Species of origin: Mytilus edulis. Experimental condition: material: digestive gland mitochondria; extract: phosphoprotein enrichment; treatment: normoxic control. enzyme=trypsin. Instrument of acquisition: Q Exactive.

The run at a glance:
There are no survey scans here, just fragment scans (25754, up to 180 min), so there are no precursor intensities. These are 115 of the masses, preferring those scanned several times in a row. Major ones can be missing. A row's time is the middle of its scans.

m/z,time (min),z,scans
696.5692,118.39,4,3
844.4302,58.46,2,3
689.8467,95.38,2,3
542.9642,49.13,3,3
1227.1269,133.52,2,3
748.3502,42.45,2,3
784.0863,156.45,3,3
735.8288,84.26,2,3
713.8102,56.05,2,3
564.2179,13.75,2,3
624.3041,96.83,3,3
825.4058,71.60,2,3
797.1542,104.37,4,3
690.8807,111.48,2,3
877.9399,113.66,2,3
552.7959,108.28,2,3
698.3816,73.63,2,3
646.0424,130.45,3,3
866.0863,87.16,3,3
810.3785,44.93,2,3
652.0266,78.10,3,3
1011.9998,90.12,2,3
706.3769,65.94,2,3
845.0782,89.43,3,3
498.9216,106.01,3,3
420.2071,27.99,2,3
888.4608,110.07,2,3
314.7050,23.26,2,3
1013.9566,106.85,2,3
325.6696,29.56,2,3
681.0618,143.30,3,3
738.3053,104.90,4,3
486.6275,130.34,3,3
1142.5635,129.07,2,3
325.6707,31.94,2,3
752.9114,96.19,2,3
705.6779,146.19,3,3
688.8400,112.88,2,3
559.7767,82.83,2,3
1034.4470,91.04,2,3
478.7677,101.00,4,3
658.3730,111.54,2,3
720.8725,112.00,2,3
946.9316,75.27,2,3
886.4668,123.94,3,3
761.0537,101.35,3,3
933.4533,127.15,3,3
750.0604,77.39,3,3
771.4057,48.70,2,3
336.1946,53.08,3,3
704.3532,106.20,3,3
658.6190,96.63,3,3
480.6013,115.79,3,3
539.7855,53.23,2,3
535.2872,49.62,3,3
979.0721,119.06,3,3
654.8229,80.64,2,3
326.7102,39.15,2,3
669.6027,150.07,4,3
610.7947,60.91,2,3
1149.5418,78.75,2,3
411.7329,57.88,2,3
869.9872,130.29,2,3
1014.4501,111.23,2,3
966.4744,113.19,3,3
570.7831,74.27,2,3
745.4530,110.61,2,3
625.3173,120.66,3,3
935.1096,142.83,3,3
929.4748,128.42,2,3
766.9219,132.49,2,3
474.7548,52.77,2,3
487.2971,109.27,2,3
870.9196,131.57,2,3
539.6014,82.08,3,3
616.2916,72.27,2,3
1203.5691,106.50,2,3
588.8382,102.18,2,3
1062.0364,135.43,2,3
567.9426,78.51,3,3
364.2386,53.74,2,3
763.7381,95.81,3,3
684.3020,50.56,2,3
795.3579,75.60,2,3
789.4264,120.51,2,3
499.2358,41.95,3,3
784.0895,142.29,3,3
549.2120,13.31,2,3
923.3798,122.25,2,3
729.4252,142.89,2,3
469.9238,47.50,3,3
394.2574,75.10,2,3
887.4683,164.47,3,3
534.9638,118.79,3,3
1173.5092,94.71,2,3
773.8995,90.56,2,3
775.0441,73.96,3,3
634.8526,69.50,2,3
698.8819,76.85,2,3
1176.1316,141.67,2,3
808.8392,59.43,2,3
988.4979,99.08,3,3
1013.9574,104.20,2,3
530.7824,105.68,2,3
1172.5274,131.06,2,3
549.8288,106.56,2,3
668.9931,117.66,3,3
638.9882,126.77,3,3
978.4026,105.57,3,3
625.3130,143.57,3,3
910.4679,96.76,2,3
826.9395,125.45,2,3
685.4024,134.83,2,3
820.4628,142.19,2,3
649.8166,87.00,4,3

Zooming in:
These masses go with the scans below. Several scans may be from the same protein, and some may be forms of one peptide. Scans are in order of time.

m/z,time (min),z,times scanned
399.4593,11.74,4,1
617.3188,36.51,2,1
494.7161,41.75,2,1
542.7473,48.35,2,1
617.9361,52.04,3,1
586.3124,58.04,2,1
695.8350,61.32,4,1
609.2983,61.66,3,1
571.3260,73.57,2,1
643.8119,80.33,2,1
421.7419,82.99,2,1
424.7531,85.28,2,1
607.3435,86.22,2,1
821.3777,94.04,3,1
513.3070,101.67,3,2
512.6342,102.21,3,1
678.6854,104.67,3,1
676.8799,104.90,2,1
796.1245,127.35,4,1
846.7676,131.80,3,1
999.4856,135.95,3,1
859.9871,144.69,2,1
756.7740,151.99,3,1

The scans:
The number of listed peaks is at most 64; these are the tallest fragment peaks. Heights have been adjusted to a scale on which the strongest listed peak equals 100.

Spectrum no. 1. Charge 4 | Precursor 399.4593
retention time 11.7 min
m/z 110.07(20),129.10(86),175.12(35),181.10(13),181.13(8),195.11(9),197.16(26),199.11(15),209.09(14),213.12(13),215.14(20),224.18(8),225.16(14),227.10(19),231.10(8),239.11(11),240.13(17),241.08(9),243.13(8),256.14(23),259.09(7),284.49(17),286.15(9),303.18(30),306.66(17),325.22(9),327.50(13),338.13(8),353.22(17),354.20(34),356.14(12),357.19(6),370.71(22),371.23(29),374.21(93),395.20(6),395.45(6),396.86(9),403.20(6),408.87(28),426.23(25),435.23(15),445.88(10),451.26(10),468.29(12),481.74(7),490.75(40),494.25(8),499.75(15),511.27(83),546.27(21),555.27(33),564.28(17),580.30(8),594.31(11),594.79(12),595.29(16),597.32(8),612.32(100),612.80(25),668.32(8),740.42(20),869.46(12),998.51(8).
Peak assignments: 175.12 = y(1) +R, 303.18 = y(2) +Q, 374.21 = y(3) +A, 511.27 = y(4) +H, 256.14 = y(4)++, 612.32 = y(5) +T, 306.66 = y(5)++, 740.42 = y(6) +K, 370.71 = y(6)++, 869.46 = y(7) +E, 435.23 = y(7)++, 998.51 = y(8) +E, 499.75 = y(8)++, 564.28 = y(9)++ +E, 612.80 = y(10)++ +P, 408.87 = y(10)+++, 371.23 = b(3) +KIE, 468.29 = b(4) +P, 597.32 = b(5) +E, 286.15 = y(2)-NH3, 357.19 = y(3)-NH3, 494.25 = y(4)-NH3, 594.31 = y(5)-H2O, 595.29 = y(5)-NH3, 426.23 = y(7)-H2O++, 490.75 = y(8)-H2O++, 555.27 = y(9)-H2O++, 668.32 = y(11)-H2O++, 224.18 = b(2)-H2O, 225.16 = b(2)-NH3, 353.22 = b(3)-H2O, 354.20 = b(3)-NH3, 451.26 = b(4)-NH3, 580.30 = b(5)-NH3, 395.20 = precursor-NH3++++, 199.11 = int(EP-CO), 209.09 = int(EP-H2O), 215.14 = int(IE-CO), 227.10 = int(EP), 231.10 = int(EE-CO), 239.11 = int(TH), 241.08 = int(EE-H2O), 243.13 = int(IE), 259.09 = int(EE), 338.13 = int(EPE-H2O), 356.14 = int(EPE), 110.07 = immonium H, 395.45 = precursor-NH3++++ iso1
Proposed sequence: KIEPEEEKTHAQR (confidence 0.99)
Protein: Large ribosomal subunit protein mL38 (MEDL_59263, A0A8S3UYT4)

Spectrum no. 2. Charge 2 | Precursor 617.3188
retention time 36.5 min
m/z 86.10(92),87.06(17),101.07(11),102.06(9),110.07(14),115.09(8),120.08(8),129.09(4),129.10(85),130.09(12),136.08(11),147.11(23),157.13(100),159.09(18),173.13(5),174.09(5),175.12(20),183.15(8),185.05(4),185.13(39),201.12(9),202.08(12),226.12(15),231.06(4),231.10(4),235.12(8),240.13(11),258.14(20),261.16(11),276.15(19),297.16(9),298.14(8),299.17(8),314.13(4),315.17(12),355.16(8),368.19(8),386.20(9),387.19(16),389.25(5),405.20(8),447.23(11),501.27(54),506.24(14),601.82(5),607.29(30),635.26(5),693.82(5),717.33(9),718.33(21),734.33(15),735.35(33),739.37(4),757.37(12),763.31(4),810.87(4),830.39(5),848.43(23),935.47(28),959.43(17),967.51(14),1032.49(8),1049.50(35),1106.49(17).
Peak assignments: 147.11 = y(1) +K, 276.15 = y(2) +E, 405.20 = y(3) +E, 506.24 = y(4) +T, 607.29 = y(5) +T, 735.35 = y(6) +Q, 848.43 = y(7) +L, 935.47 = y(8) +S, 1049.50 = y(9) +N, 185.13 = b(2) +AL, 299.17 = b(3) +N, 386.20 = b(4) +S, 129.10 = y(1)-H2O, 130.09 = y(1)-NH3, 258.14 = y(2)-H2O, 387.19 = y(3)-H2O, 717.33 = y(6)-H2O, 718.33 = y(6)-NH3, 1032.49 = y(9)-NH3, 368.19 = b(4)-H2O, 157.13 = a(2), 173.13 = int(SL-CO), 174.09 = int(NS-CO), 201.12 = int(SL), 202.08 = int(NS), 231.10 = int(TE), 297.16 = int(LNS-H2O), 315.17 = int(LNS), 86.10 = immonium L/I, 87.06 = immonium N, 101.07 = immonium Q, 102.06 = immonium E
Proposed sequence: ALNSLQTTEEK (confidence 0.99)
Protein: Beta-taxilin,Alpha-taxilin,Gamma-taxilin (MEDL_14072, A0A8S3QV05)
Likely interfering peptide: KFEVDDPQEK, charge 2, m/z 617.80; its peaks: 501.27 = y(4), 734.33 = b(6), 830.39 = y(7), 959.43 = y(8), 1106.49 = y(9)

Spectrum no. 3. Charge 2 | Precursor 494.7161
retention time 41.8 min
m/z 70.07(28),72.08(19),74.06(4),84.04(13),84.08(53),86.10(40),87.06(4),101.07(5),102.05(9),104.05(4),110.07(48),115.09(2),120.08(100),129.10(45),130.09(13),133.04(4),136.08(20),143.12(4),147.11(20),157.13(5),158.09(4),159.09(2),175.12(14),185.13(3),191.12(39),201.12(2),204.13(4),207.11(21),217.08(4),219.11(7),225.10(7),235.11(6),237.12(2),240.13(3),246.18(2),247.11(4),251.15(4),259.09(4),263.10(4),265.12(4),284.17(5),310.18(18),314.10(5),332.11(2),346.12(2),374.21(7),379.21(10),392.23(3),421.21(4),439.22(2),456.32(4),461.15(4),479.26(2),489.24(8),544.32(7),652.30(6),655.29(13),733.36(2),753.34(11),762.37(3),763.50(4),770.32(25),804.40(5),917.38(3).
Peak assignments: 147.11 = y(1) +K, 310.18 = y(2) +Y, 439.22 = y(3) +E, 655.29 = y(5) +SE, 770.32 = y(6) +D, 917.38 = y(7) +F, 219.11 = b(2) +AF, 129.10 = y(1)-H2O, 130.09 = y(1)-NH3, 421.21 = y(3)-H2O, 191.12 = a(2), 314.10 = int(DSE-H2O), 332.11 = int(DSE), 346.12 = int(SEE), 461.15 = int(DSEE), 84.04 = immonium E-H2O, 84.08 = immonium K-NH3, 102.05 = immonium E, 120.08 = immonium F, 136.08 = immonium Y
Proposed sequence: AFDSEEYK (confidence 0.99)
Protein: CYP17A (MEDL_50300, A0A8S3TW66)

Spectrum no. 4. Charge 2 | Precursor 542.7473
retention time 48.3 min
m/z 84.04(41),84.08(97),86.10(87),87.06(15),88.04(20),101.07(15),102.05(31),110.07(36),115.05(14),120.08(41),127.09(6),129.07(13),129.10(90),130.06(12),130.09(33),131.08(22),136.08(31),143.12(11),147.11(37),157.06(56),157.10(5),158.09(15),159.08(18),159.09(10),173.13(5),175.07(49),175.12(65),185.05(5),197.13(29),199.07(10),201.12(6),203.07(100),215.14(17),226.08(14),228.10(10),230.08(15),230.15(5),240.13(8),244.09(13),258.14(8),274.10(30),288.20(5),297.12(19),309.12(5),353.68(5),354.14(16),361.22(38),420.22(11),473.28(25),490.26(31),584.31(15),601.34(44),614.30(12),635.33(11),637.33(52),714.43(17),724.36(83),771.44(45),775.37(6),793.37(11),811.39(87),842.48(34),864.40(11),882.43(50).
Peak assignments: 175.12 = y(1) +R, 361.22 = y(3) +SV, 490.26 = y(4) +E, 637.33 = y(5) +F, 724.36 = y(6) +S, 811.39 = y(7) +S, 882.43 = y(8) +A, 203.07 = b(2) +SD, 274.10 = b(3) +A, 158.09 = y(1)-NH3, 353.68 = y(6)-H2O++, 793.37 = y(7)-H2O, 185.05 = b(2)-H2O, 175.07 = a(2), 84.04 = immonium E-H2O, 88.04 = immonium D, 102.05 = immonium E, 120.08 = immonium F
Proposed sequence: SDASSFESVR (confidence 0.99)
Protein: RSPRY1 (MEDL_32315, A0A8S3SE68)

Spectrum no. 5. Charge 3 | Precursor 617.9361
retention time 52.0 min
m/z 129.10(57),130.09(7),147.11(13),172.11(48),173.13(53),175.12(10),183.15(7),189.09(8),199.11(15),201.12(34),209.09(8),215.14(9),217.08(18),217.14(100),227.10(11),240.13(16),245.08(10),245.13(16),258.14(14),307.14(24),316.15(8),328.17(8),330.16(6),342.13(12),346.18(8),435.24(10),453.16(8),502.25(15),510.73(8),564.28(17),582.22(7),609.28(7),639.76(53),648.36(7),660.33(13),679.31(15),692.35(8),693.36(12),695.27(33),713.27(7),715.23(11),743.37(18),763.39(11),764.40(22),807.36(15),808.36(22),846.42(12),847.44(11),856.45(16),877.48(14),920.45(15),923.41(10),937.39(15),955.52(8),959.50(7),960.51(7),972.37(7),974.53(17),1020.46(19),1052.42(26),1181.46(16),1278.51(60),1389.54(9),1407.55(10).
Peak assignments: 147.11 = y(1) +K, 307.14 = y(2) +C[Carbamidomethyl], 435.24 = y(3) +K, 564.28 = y(4) +E, 679.31 = y(5) +D, 937.39 = y(7) +EE, 1052.42 = y(8) +D, 1181.46 = y(9) +E, 1278.51 = y(10) +P, 639.76 = y(10)++, 1407.55 = y(11) +E, 245.13 = b(2) +MI, 346.18 = b(3) +T, 129.10 = y(1)-H2O, 130.09 = y(1)-NH3, 1389.54 = y(11)-H2O, 695.27 = y(11)-H2O++, 328.17 = b(3)-H2O, 217.14 = a(2), 173.13 = int(TV-CO), 199.11 = int(EP-CO), 201.12 = int(TV), 209.09 = int(EP-H2O), 215.14 = int(IT), 217.08 = int(ED-CO), 227.10 = int(EP), 240.13 = int(EK-H2O), 245.08 = int(ED), 258.14 = int(EK), 330.16 = int(TVE), 342.13 = int(PED)
Proposed sequence: MITVEPEDEEDEKC[Carbamidomethyl]K (confidence 0.99)
Protein: Uncharacterized protein (MEDL_4328, A0A8S3Q444)

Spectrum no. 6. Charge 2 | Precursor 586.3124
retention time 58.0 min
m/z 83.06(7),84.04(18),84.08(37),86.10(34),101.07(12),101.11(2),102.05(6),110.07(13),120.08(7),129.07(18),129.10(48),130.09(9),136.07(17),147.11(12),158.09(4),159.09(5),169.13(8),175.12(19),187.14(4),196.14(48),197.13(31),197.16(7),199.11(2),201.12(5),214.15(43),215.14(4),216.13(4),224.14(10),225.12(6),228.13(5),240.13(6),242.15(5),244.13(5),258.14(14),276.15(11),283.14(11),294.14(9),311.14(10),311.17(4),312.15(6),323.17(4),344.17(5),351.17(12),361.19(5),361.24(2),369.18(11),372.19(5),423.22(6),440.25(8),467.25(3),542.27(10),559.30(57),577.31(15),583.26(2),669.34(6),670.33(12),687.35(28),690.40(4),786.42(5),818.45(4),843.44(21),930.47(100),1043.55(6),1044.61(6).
Peak assignments: 175.12 = y(1) +R, 361.19 = y(2) +W, 559.30 = y(4) +PT, 687.35 = y(5) +Q, 786.42 = y(6) +V, 843.44 = y(7) +G, 930.47 = y(8) +S, 1043.55 = y(9) +I, 242.15 = b(2) +QI, 158.09 = y(1)-NH3, 344.17 = y(2)-NH3, 542.27 = y(4)-NH3, 669.34 = y(5)-H2O, 670.33 = y(5)-NH3, 224.14 = b(2)-H2O, 225.12 = b(2)-NH3, 311.17 = b(3)-H2O, 312.15 = b(3)-NH3, 369.18 = b(4)-NH3, 101.07 = a(1), 214.15 = a(2), 577.31 = precursor-H2O++, 199.11 = int(PT), 201.12 = int(IS), 228.13 = int(VQ), 240.13 = int(ISG-H2O), 244.13 = int(SGV), 258.14 = int(ISG), 84.04 = immonium Q-NH3, 86.10 = immonium L/I, 159.09 = immonium W
Proposed sequence: QISGVQPTWR (confidence 0.99)
Protein: Large ribosomal subunit protein mL38 (MEDL_59263, A0A8S3UYT4)

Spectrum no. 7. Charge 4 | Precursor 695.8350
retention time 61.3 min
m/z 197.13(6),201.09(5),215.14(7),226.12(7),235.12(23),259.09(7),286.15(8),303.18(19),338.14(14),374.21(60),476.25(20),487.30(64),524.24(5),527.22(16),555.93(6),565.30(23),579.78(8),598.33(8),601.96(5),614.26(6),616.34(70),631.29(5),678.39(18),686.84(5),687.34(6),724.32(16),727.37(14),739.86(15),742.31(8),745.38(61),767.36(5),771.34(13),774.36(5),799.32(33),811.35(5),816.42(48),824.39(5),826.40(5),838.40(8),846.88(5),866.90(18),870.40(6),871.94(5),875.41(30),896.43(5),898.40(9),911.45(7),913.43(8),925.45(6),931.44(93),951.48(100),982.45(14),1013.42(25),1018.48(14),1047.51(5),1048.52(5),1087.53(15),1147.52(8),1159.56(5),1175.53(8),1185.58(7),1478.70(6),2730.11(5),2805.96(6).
Peak assignments: 303.18 = y(2) +QR, 374.21 = y(3) +A, 487.30 = y(4) +L, 616.34 = y(5) +E, 745.38 = y(6) +E, 816.42 = y(7) +A, 931.44 = y(8) +D, 1087.53 = y(10) +GV, 565.30 = b(5), 678.39 = b(6) +I, 951.48 = b(9) +SAD, 476.25 = b(9)++, 1185.58 = b(11) +PH, 875.41 = b(16)++, 982.45 = b(18)++ +VD, 826.40 = b(23)+++, 286.15 = y(2)-NH3, 598.33 = y(5)-H2O, 727.37 = y(6)-H2O, 913.43 = y(8)-H2O, 774.36 = b(14)-NH3++, 838.40 = b(15)-NH3++, 866.90 = b(16)-NH3++, 201.09 = int(AE), 235.12 = int(PH), 259.09 = int(EE), 338.14 = int(AEH), 527.22 = int(PHYE), 742.31 = int(PHYESQ)
Proposed sequence: KVAEHISADPHYESQGVDAEELAQR isolated at M+1 (confidence 0.85)
Protein: SEC31 (MEDL_46366, A0A8S3TJB1)

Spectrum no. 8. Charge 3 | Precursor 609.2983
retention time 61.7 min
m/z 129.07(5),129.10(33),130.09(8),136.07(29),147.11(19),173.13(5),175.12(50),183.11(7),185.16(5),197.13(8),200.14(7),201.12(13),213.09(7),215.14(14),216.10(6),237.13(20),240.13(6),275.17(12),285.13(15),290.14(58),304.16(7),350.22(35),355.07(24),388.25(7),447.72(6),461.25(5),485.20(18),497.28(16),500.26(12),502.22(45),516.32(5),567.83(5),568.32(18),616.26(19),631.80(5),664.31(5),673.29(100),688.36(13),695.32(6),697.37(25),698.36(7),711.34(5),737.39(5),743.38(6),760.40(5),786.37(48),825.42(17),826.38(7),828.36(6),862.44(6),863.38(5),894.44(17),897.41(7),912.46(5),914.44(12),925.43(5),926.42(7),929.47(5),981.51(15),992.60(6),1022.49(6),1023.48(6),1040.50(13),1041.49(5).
Peak assignments: 175.12 = y(1) +R, 290.14 = y(2) +D, 502.22 = y(4) +PD, 616.26 = y(5) +N, 673.29 = y(6) +G, 786.37 = y(7) +L, 350.22 = b(3) +IVH, 497.28 = b(4) +F, 568.32 = b(5) +A, 697.37 = b(6) +E, 825.42 = b(7) +Q, 912.46 = b(8) +S, 1040.50 = b(9) +Q, 826.38 = b(15)++, 485.20 = y(4)-NH3, 897.41 = y(8)-NH3, 894.44 = b(8)-H2O, 447.72 = b(8)-H2O++, 1022.49 = b(9)-H2O, 1023.48 = b(9)-NH3, 185.16 = a(2), 213.09 = int(PD), 216.10 = int(QS), 237.13 = int(VH), 285.13 = int(HF)
Proposed sequence: IVHFAEQSQLGNPDDR (confidence 0.99)
Protein: Innexin (inx, A0A8S3PUB8)

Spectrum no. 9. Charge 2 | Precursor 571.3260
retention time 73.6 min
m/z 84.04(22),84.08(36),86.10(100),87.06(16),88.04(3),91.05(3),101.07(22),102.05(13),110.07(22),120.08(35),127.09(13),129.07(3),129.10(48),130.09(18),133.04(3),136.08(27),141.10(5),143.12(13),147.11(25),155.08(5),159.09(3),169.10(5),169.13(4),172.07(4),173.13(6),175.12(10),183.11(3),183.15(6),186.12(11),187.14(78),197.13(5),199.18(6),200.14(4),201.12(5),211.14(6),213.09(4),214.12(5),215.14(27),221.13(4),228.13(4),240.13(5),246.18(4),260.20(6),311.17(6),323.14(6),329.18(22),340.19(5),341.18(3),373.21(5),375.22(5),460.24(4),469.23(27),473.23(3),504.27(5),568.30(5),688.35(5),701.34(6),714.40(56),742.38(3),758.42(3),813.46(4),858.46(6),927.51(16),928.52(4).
Peak assignments: 147.11 = y(1) +K, 246.18 = y(2) +V, 375.22 = y(3) +E, 504.27 = y(4) +E, 714.40 = y(6) +PL, 813.46 = y(7) +V, 927.51 = y(8) +N, 215.14 = b(2) +TL, 329.18 = b(3) +N, 129.10 = y(1)-H2O, 130.09 = y(1)-NH3, 197.13 = b(2)-H2O, 311.17 = b(3)-H2O, 187.14 = a(2), 183.15 = int(PL-CO), 186.12 = int(NV-CO), 200.14 = int(LN-CO), 211.14 = int(PL), 214.12 = int(NV), 228.13 = int(LN), 340.19 = int(PLE), 469.23 = int(PLEE), 568.30 = int(PLEEV), 84.04 = immonium E-H2O, 84.08 = immonium K-NH3, 86.10 = immonium L/I, 87.06 = immonium N, 102.05 = immonium E
Proposed sequence: TLNVPLEEVK (confidence 0.99)
Protein: Large ribosomal subunit protein mL38 (MEDL_59263, A0A8S3UYT4)

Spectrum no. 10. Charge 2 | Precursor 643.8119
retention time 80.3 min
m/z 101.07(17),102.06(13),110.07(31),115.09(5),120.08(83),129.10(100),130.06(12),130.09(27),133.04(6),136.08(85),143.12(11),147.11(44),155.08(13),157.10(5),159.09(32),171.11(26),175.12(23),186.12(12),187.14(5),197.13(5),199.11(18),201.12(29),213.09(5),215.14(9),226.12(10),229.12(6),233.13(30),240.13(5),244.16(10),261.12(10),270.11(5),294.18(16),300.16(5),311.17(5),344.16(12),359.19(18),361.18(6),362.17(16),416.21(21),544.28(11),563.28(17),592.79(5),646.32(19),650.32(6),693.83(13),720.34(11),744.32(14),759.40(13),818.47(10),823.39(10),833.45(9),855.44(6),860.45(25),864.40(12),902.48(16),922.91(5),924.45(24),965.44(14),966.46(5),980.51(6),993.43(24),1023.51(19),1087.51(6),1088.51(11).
Peak assignments: no assignments
Proposed sequence: unidentified
Several fragments fit a peptide of similar m/z: TPYTIM[Oxidation]FGPDK, charge 2, m/z 643.31; its peaks: 147.11 = y(1), 199.11 = b(2), 359.19 = y(3), 362.17 = b(3), 416.21 = y(4), 563.28 = y(5), 924.45 = y(8), 1087.51 = y(9)

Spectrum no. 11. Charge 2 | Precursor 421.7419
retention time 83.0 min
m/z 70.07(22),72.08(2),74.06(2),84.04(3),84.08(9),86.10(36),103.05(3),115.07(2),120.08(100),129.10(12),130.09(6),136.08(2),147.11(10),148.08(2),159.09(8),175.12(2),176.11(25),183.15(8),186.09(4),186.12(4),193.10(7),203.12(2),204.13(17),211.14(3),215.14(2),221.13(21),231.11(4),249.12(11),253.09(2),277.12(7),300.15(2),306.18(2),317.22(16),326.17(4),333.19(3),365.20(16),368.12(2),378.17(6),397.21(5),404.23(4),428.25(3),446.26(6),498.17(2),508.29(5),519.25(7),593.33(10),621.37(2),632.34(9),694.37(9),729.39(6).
Peak assignments: 147.11 = y(1) +K, 333.19 = y(2) +W, 404.23 = y(3) +A, 519.25 = y(4) +D, 632.34 = y(5) +L, 729.39 = y(6) +P, 365.20 = y(6)++, 211.14 = b(2) +LP, 129.10 = y(1)-H2O, 130.09 = y(1)-NH3, 183.15 = a(2), 300.15 = int(LDA), 326.17 = int(PLD), 397.21 = int(PLDA), 70.07 = immonium P, 84.08 = immonium K-NH3, 86.10 = immonium L/I, 159.09 = immonium W
Proposed sequence: LPLDAWK (confidence 0.95)
Protein: SLC33A1 (MEDL_4931, A0A8S3PZ86)

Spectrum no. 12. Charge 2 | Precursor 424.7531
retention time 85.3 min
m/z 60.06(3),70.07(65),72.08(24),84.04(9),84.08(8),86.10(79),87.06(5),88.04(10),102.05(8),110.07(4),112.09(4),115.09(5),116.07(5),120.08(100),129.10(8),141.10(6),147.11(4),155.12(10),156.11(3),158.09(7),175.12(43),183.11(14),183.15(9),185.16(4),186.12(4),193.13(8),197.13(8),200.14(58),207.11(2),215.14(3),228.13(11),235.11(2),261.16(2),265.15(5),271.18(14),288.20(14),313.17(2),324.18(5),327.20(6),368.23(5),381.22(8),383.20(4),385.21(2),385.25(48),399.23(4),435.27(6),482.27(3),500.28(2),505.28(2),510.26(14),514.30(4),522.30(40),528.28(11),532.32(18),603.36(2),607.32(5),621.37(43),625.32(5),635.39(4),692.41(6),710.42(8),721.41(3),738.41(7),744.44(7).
Peak assignments: 175.12 = y(1) +R, 288.20 = y(2) +L, 435.27 = y(3) +F, 522.30 = y(4) +S, 621.37 = y(5) +V, 228.13 = b(2) +NL, 327.20 = b(3) +V, 158.09 = y(1)-NH3, 271.18 = y(2)-NH3, 505.28 = y(4)-NH3, 603.36 = y(5)-H2O, 87.06 = a(1), 200.14 = a(2), 207.11 = int(SF-CO), 235.11 = int(SF), 261.16 = int(FL), 72.08 = immonium V, 86.10 = immonium L/I, 112.09 = immonium R-NH3, 120.08 = immonium F
Proposed sequence: NLVSFLR (confidence 0.98)
Protein: NOX2 (MEDL_15951, A0A8S3R2D1)
Likely interfering peptide: ELREPLFPLR, charge 3, m/z 423.92; its peaks: 385.25 = y(3), 399.23 = b(3), 528.28 = b(4), 532.32 = y(4), 625.32 = b(5), 738.41 = b(6)

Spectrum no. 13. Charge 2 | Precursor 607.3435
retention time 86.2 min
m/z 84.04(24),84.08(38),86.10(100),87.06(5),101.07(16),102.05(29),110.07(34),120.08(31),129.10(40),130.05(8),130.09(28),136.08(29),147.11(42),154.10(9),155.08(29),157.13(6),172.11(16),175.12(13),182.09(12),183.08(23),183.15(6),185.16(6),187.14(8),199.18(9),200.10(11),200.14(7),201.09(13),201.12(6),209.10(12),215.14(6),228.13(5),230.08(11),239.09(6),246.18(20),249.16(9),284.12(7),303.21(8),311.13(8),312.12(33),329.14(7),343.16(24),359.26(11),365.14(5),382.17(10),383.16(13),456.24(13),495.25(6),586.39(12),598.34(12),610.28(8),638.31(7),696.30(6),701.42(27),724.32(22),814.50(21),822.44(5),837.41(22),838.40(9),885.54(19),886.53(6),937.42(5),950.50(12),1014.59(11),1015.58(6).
Peak assignments: 147.11 = y(1) +K, 246.18 = y(2) +V, 359.26 = y(3) +L, 586.39 = y(5) +NL, 701.42 = y(6) +D, 814.50 = y(7) +L, 885.54 = y(8) +A, 1014.59 = y(9) +E, 200.10 = b(2) +QA, 329.14 = b(3) +E, 129.10 = y(1)-H2O, 130.09 = y(1)-NH3, 182.09 = b(2)-H2O, 183.08 = b(2)-NH3, 311.13 = b(3)-H2O, 312.12 = b(3)-NH3, 382.17 = b(4)-H2O, 383.16 = b(4)-NH3, 495.25 = b(5)-H2O, 610.28 = b(6)-H2O, 724.32 = b(7)-H2O, 837.41 = b(8)-H2O, 838.40 = b(8)-NH3, 950.50 = b(9)-H2O, 101.07 = a(1), 172.11 = a(2), 598.34 = precursor-H2O++, 200.14 = int(NL-CO), 201.09 = int(AE), 228.13 = int(NL), 230.08 = int(DN), 343.16 = int(LDN), 456.24 = int(LDNL), 84.04 = immonium E-H2O, 84.08 = immonium K-NH3, 86.10 = immonium L/I, 87.06 = immonium N, 102.05 = immonium E
Proposed sequence: QAEALDNLLVK (confidence 0.99)
Protein: Adenylate kinase (MEDL_30494, A0A8S3S5L4)

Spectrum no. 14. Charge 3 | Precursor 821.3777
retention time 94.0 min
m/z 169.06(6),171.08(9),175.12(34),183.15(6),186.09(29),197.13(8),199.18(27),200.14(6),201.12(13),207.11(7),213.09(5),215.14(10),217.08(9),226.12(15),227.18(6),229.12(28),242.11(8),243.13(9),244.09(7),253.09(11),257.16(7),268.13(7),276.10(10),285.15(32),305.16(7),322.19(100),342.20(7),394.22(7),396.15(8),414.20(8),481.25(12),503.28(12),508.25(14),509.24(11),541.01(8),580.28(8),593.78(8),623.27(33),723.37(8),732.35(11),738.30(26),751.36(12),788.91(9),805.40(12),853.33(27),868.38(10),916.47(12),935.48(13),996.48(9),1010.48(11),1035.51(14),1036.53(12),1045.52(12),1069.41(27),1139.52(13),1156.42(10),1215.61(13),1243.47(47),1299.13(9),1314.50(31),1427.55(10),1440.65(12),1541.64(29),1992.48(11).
Peak assignments: 175.12 = y(1) +R, 322.19 = y(2) +F, 508.25 = y(4) +AD, 623.27 = y(5) +D, 738.30 = y(6) +D, 853.33 = y(7) +D, 1069.41 = y(9) +SE, 1156.42 = y(10) +S, 1243.47 = y(11) +S, 1314.50 = y(12) +A, 1541.64 = y(14) +NL, 186.09 = b(2) +NA, 285.15 = b(3) +V, 414.20 = b(4) +E, 1035.51 = b(10), 805.40 = b(16)++, 305.16 = y(2)-NH3, 169.06 = b(2)-NH3, 268.13 = b(3)-NH3, 732.35 = b(15)-NH3++, 257.16 = a(3), 199.18 = int(LI-CO), 201.12 = int(IS), 215.14 = int(EL-CO), 217.08 = int(SE), 227.18 = int(LI), 229.12 = int(VE), 243.13 = int(EL), 342.20 = int(VEL)
Proposed sequence: NAVELISGHNLASSSEDDDADFR (confidence 0.99)
Protein: Uncharacterized protein (MEDL_4328, A0A8S3Q444)

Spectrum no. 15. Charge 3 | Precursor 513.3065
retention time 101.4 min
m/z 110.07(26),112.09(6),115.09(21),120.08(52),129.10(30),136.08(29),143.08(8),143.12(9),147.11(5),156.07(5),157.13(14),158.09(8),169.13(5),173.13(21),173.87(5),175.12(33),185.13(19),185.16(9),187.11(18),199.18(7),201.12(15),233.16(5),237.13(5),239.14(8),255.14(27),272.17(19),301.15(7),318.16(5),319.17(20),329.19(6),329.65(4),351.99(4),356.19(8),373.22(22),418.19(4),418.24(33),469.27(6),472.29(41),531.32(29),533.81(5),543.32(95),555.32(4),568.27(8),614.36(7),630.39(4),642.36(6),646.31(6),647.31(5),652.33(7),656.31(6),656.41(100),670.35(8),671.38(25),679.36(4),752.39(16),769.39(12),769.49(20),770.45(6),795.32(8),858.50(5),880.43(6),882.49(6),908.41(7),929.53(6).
Peak assignments: 175.12 = y(1) +R, 272.17 = y(2) +P, 373.22 = y(3) +T, 472.29 = y(4) +V, 543.32 = y(5) +A, 656.41 = y(6) +L, 769.49 = y(7) +L, 185.13 = b(2) +LA, 469.27 = b(5) +QGV, 670.35 = b(7) +SN, 158.09 = y(1)-NH3, 255.14 = y(2)-NH3, 356.19 = y(3)-NH3, 652.33 = b(7)-H2O, 752.39 = b(8)-NH3, 157.13 = a(2), 642.36 = a(7), 173.13 = int(VT-CO), 187.11 = int(VS), 201.12 = int(VT), 301.15 = int(VSN), 112.09 = immonium R-NH3
Proposed sequence: LAQGVSNVLLAVTPR (confidence 0.99)
Protein: Uncharacterized protein (MEDL_4328, A0A8S3Q444)

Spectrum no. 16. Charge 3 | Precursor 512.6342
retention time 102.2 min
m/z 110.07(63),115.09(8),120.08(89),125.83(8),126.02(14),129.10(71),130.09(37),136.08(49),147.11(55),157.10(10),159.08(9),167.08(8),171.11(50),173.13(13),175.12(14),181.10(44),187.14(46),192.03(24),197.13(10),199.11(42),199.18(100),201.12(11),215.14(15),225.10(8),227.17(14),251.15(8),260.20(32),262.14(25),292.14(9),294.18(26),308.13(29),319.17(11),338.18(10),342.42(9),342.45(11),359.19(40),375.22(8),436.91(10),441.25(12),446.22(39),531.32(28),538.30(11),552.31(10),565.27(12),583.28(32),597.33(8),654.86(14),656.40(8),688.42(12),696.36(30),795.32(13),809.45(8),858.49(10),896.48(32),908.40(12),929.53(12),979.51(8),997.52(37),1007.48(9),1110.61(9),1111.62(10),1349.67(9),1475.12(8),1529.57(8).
Peak assignments: 147.11 = y(1) +K, 262.14 = y(2) +D, 359.19 = y(3) +P, 446.22 = y(4) +S, 583.28 = y(5) +H, 292.14 = y(5)++, 696.36 = y(6) +L, 809.45 = y(7) +I, 896.48 = y(8) +S, 1110.61 = y(10) +LT, 654.86 = y(12)++ +PT, 436.91 = y(12)+++, 227.17 = b(2) +LL, 129.10 = y(1)-H2O, 130.09 = y(1)-NH3, 565.27 = y(5)-H2O, 979.51 = y(9)-H2O, 597.33 = y(11)-H2O++, 199.18 = a(2), 338.18 = int(LHS), 110.07 = immonium H, 1111.62 = y(10) iso1
Proposed sequence: LLPTLTSILHSPDK isolated at M+1 (confidence 0.99)
Protein: IPO9 (MEDL_45274, A0A8S3TUW0)

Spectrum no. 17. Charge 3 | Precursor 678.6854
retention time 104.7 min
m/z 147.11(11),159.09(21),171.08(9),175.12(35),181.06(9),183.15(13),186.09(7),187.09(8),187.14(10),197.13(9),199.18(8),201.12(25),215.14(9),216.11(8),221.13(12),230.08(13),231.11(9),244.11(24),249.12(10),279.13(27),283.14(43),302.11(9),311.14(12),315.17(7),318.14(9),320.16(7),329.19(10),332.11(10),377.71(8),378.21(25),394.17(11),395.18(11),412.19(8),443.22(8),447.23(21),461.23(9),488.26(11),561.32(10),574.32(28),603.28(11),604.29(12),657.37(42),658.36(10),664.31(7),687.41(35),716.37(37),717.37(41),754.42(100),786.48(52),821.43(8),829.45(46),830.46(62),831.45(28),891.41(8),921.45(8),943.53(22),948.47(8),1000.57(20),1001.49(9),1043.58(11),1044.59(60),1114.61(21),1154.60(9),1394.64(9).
Peak assignments: 175.12 = y(1) +R, 447.23 = y(4) +GNT, 657.37 = y(6) +PL, 329.19 = y(6)++, 754.42 = y(7) +P, 377.71 = y(7)++, 249.12 = b(2) +FT, 231.11 = b(2)-H2O, 318.14 = b(3)-H2O, 221.13 = a(2), 378.21 = y(7)++ iso1
Proposed sequence: FTSMPTTIGTLEPPLGNTR isolated at M+1 (confidence 0.90)
Protein: Uncharacterized protein (MEDL_4328, A0A8S3Q444)

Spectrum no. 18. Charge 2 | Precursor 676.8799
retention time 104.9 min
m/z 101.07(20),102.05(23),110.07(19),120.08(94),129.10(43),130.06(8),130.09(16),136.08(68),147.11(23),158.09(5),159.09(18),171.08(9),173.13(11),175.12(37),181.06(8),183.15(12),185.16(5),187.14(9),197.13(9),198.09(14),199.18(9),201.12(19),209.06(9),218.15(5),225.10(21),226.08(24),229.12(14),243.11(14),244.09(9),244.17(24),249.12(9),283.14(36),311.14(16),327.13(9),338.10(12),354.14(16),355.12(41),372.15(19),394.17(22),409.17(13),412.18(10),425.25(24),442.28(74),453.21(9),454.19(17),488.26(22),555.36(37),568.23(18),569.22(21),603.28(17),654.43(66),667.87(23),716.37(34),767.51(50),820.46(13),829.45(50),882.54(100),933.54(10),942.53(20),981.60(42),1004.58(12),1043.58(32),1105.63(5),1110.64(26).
Peak assignments: 175.12 = y(1) +R, 442.28 = y(4) +PGL, 555.36 = y(5) +L, 654.43 = y(6) +V, 767.51 = y(7) +I, 882.54 = y(8) +D, 981.60 = y(9) +V, 1110.64 = y(10) +E, 243.11 = b(2) +QN, 372.15 = b(3) +E, 158.09 = y(1)-NH3, 425.25 = y(4)-NH3, 225.10 = b(2)-H2O, 226.08 = b(2)-NH3, 354.14 = b(3)-H2O, 355.12 = b(3)-NH3, 453.21 = b(4)-H2O, 454.19 = b(4)-NH3, 568.23 = b(5)-H2O, 569.22 = b(5)-NH3, 101.07 = a(1), 667.87 = precursor-H2O++, 201.12 = int(EV-CO), 229.12 = int(EV), 244.09 = int(NE), 102.05 = immonium E
Proposed sequence: QNEVDIVLPGLR (confidence 0.99)
Protein: Uncharacterized protein (MEDL_61505, A0A8S3V6S1)

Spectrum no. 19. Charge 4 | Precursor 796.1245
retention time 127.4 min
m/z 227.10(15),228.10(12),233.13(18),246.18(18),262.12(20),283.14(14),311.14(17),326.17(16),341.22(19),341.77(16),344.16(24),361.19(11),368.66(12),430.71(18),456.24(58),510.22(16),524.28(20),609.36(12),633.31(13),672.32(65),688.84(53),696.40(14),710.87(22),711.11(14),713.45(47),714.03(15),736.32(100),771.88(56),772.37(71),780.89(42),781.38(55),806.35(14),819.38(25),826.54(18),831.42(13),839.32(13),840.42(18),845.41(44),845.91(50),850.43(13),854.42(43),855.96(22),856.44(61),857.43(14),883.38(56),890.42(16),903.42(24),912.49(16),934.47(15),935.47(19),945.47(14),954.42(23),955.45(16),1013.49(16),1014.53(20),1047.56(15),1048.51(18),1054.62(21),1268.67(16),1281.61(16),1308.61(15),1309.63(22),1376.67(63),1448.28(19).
Peak assignments: no assignments
Proposed sequence: no reliable match

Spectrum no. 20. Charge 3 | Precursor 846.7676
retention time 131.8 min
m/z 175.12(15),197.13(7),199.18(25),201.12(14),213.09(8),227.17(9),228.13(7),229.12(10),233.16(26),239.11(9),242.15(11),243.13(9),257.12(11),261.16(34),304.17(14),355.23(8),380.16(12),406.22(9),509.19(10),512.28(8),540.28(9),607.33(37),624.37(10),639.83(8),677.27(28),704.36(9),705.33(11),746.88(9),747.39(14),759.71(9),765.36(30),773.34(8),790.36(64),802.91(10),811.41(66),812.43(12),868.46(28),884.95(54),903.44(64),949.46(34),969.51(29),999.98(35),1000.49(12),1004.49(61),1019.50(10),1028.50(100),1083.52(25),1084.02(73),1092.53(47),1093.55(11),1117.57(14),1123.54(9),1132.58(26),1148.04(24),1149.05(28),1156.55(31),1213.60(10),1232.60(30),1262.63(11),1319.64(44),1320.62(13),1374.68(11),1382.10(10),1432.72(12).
Peak assignments: 175.12 = y(1) +R, 304.17 = y(2) +E, 607.33 = y(4) +RF, 639.83 = y(11)++, 746.88 = y(13)++ +TL, 811.41 = y(14)++ +E, 884.95 = y(15)++ +F, 949.46 = y(16)++ +E, 999.98 = y(17)++ +T, 1028.50 = y(18)++ +G, 1092.53 = y(19)++ +Q, 1156.55 = y(20)++ +Q, 227.17 = b(2) +IL, 355.23 = b(3) +Q, 704.36 = y(5)-H2O, 705.33 = y(5)-NH3, 1374.68 = y(12)-NH3, 802.91 = y(14)-NH3++, 1019.50 = y(18)-H2O++, 1083.52 = y(19)-H2O++, 1084.02 = y(19)-NH3++, 1148.04 = y(20)-NH3++, 199.18 = a(2), 242.15 = int(LQ), 257.12 = int(QQ)
Proposed sequence: ILQQGTEFETLAETALADRFER (confidence 0.99)
Protein: Neurofibromin (MEDL_53155, A0A8S3UA92)

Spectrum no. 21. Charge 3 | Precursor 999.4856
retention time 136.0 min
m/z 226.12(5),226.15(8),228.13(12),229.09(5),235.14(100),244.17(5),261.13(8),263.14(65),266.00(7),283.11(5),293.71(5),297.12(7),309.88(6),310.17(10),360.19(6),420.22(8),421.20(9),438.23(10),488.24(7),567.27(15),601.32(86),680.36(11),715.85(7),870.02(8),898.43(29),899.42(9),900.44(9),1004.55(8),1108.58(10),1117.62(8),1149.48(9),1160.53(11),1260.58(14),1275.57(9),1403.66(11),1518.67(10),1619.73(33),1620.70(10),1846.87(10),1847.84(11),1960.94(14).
Peak assignments: no assignments
Proposed sequence: no peptide assigned

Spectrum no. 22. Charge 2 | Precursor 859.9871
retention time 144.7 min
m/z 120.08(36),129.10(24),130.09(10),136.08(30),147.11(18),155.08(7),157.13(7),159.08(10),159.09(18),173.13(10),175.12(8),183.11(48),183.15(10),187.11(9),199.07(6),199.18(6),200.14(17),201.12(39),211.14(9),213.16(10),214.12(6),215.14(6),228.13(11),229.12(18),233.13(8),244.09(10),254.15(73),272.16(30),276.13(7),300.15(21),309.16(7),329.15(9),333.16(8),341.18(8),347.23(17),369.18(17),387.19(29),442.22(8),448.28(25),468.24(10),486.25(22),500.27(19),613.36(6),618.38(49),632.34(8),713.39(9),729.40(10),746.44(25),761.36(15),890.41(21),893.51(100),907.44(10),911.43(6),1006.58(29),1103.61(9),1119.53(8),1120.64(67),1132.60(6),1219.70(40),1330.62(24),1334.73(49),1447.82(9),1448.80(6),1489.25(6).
Peak assignments: 147.11 = y(1) +K, 347.23 = y(3) +SL, 448.28 = y(4) +T, 618.38 = y(6) +GL, 746.44 = y(7) +Q, 893.51 = y(8) +F, 1006.58 = y(9) +I, 1120.64 = y(10) +N, 1219.70 = y(11) +V, 1334.73 = y(12) +D, 1447.82 = y(13) +L, 201.12 = b(2) +IS, 272.16 = b(3) +A, 500.27 = b(5) +LD, 129.10 = y(1)-H2O, 130.09 = y(1)-NH3, 1103.61 = y(10)-NH3, 183.11 = b(2)-H2O, 254.15 = b(3)-H2O, 173.13 = a(2), 159.08 = int(SA), 200.14 = int(NI-CO), 214.12 = int(VN), 215.14 = int(LT), 228.13 = int(NI), 229.12 = int(LD), 276.13 = int(FQ), 300.15 = int(ALD), 329.15 = int(DVN), 333.16 = int(FQG), 387.19 = int(SALD), 120.08 = immonium F
Proposed sequence: ISALDVNIFQGLTSLK (confidence 0.99)
Protein: CSMD (MEDL_63608, A0A8S3VEK8)

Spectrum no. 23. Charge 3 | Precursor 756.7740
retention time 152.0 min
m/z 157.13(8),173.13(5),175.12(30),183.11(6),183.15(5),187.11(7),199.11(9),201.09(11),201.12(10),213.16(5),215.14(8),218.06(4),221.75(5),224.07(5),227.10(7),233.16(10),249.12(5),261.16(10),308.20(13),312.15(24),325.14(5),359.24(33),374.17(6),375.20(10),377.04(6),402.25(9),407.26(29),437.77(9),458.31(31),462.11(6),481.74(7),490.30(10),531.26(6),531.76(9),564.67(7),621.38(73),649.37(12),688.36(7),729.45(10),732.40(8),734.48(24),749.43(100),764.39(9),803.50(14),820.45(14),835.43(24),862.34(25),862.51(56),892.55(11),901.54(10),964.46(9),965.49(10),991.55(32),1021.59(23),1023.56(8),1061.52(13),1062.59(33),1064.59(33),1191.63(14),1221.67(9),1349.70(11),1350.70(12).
Peak assignments: 175.12 = y(1) +R, 359.24 = y(3) +AL, 458.31 = y(4) +V, 621.38 = y(5) +Y, 749.43 = y(6) +Q, 862.51 = y(7) +I, 991.55 = y(8) +E, 1062.59 = y(9) +A, 1191.63 = y(10) +E, 1349.70 = y(12) +SA, 732.40 = y(6)-NH3, 157.13 = a(2), 173.13 = int(VT-CO), 183.11 = int(VT-H2O), 201.09 = int(AE), 201.12 = int(VT), 215.14 = int(TL), 308.20 = int(PPL), 407.26 = int(PPLV)
Proposed sequence: LAPPLVTLLSAEAEIQYVALR isolated at M+1 (confidence 0.99)
Protein: AP complex subunit beta (MEDL_9246, A0A8S3QFL2)

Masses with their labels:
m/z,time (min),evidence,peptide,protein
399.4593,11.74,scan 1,KIEPEEEKTHAQR,Large ribosomal subunit protein mL38 (A0A8S3UYT4)
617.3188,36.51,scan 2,ALNSLQTTEEK,"Beta-taxilin,Alpha-taxilin,Gamma-taxilin (A0A8S3QV05)"
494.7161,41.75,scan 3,AFDSEEYK,CYP17A (A0A8S3TW66)
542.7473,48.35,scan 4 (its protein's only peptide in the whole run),SDASSFESVR,RSPRY1 (A0A8S3SE68) (rests on one peptide)
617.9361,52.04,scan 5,MITVEPEDEEDEKC[Carbamidomethyl]K,Uncharacterized protein (A0A8S3Q444)
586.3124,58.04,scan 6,QISGVQPTWR,Large ribosomal subunit protein mL38 (A0A8S3UYT4)
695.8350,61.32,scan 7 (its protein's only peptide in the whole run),KVAEHISADPHYESQGVDAEELAQR isolated at M+1,SEC31 (A0A8S3TJB1) (rests on one peptide)
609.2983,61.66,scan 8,IVHFAEQSQLGNPDDR,inx
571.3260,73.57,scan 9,TLNVPLEEVK,Large ribosomal subunit protein mL38 (A0A8S3UYT4)
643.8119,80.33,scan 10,not assigned,-
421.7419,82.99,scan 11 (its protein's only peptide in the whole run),LPLDAWK,SLC33A1 (A0A8S3PZ86) (rests on one peptide)
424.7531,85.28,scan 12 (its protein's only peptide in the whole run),NLVSFLR,NOX2 (A0A8S3R2D1) (rests on one peptide)
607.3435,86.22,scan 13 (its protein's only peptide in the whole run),QAEALDNLLVK,Adenylate kinase (A0A8S3S5L4) (rests on one peptide)
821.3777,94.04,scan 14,NAVELISGHNLASSSEDDDADFR,Uncharacterized protein (A0A8S3Q444)
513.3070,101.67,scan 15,LAQGVSNVLLAVTPR,Uncharacterized protein (A0A8S3Q444)
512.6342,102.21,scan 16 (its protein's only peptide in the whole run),LLPTLTSILHSPDK isolated at M+1,IPO9 (A0A8S3TUW0) (rests on one peptide)
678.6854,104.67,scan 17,FTSMPTTIGTLEPPLGNTR isolated at M+1,Uncharacterized protein (A0A8S3Q444)
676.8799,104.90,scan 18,QNEVDIVLPGLR,Uncharacterized protein (A0A8S3V6S1)
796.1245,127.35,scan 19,not assigned,-
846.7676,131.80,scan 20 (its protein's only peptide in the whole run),ILQQGTEFETLAETALADRFER,Neurofibromin (A0A8S3UA92) (rests on one peptide)
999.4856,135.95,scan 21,not assigned,-
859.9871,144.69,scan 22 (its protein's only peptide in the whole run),ISALDVNIFQGLTSLK,CSMD (A0A8S3VEK8) (rests on one peptide)
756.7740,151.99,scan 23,LAPPLVTLLSAEAEIQYVALR isolated at M+1,AP complex subunit beta (A0A8S3QFL2)

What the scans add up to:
- Scans 1, 6 and 9: 3 peptides of Large ribosomal subunit protein mL38 (MEDL_59263, A0A8S3UYT4). These scans cover residues 28-40, 95-104 and 377-386 of its 408 residues.
- Scans 5, 14, 15 and 17: 4 peptides of Uncharacterized protein (MEDL_4328, A0A8S3Q444). These scans cover residues 60-74, 257-271, 287-305 and 465-487 of its 612 residues.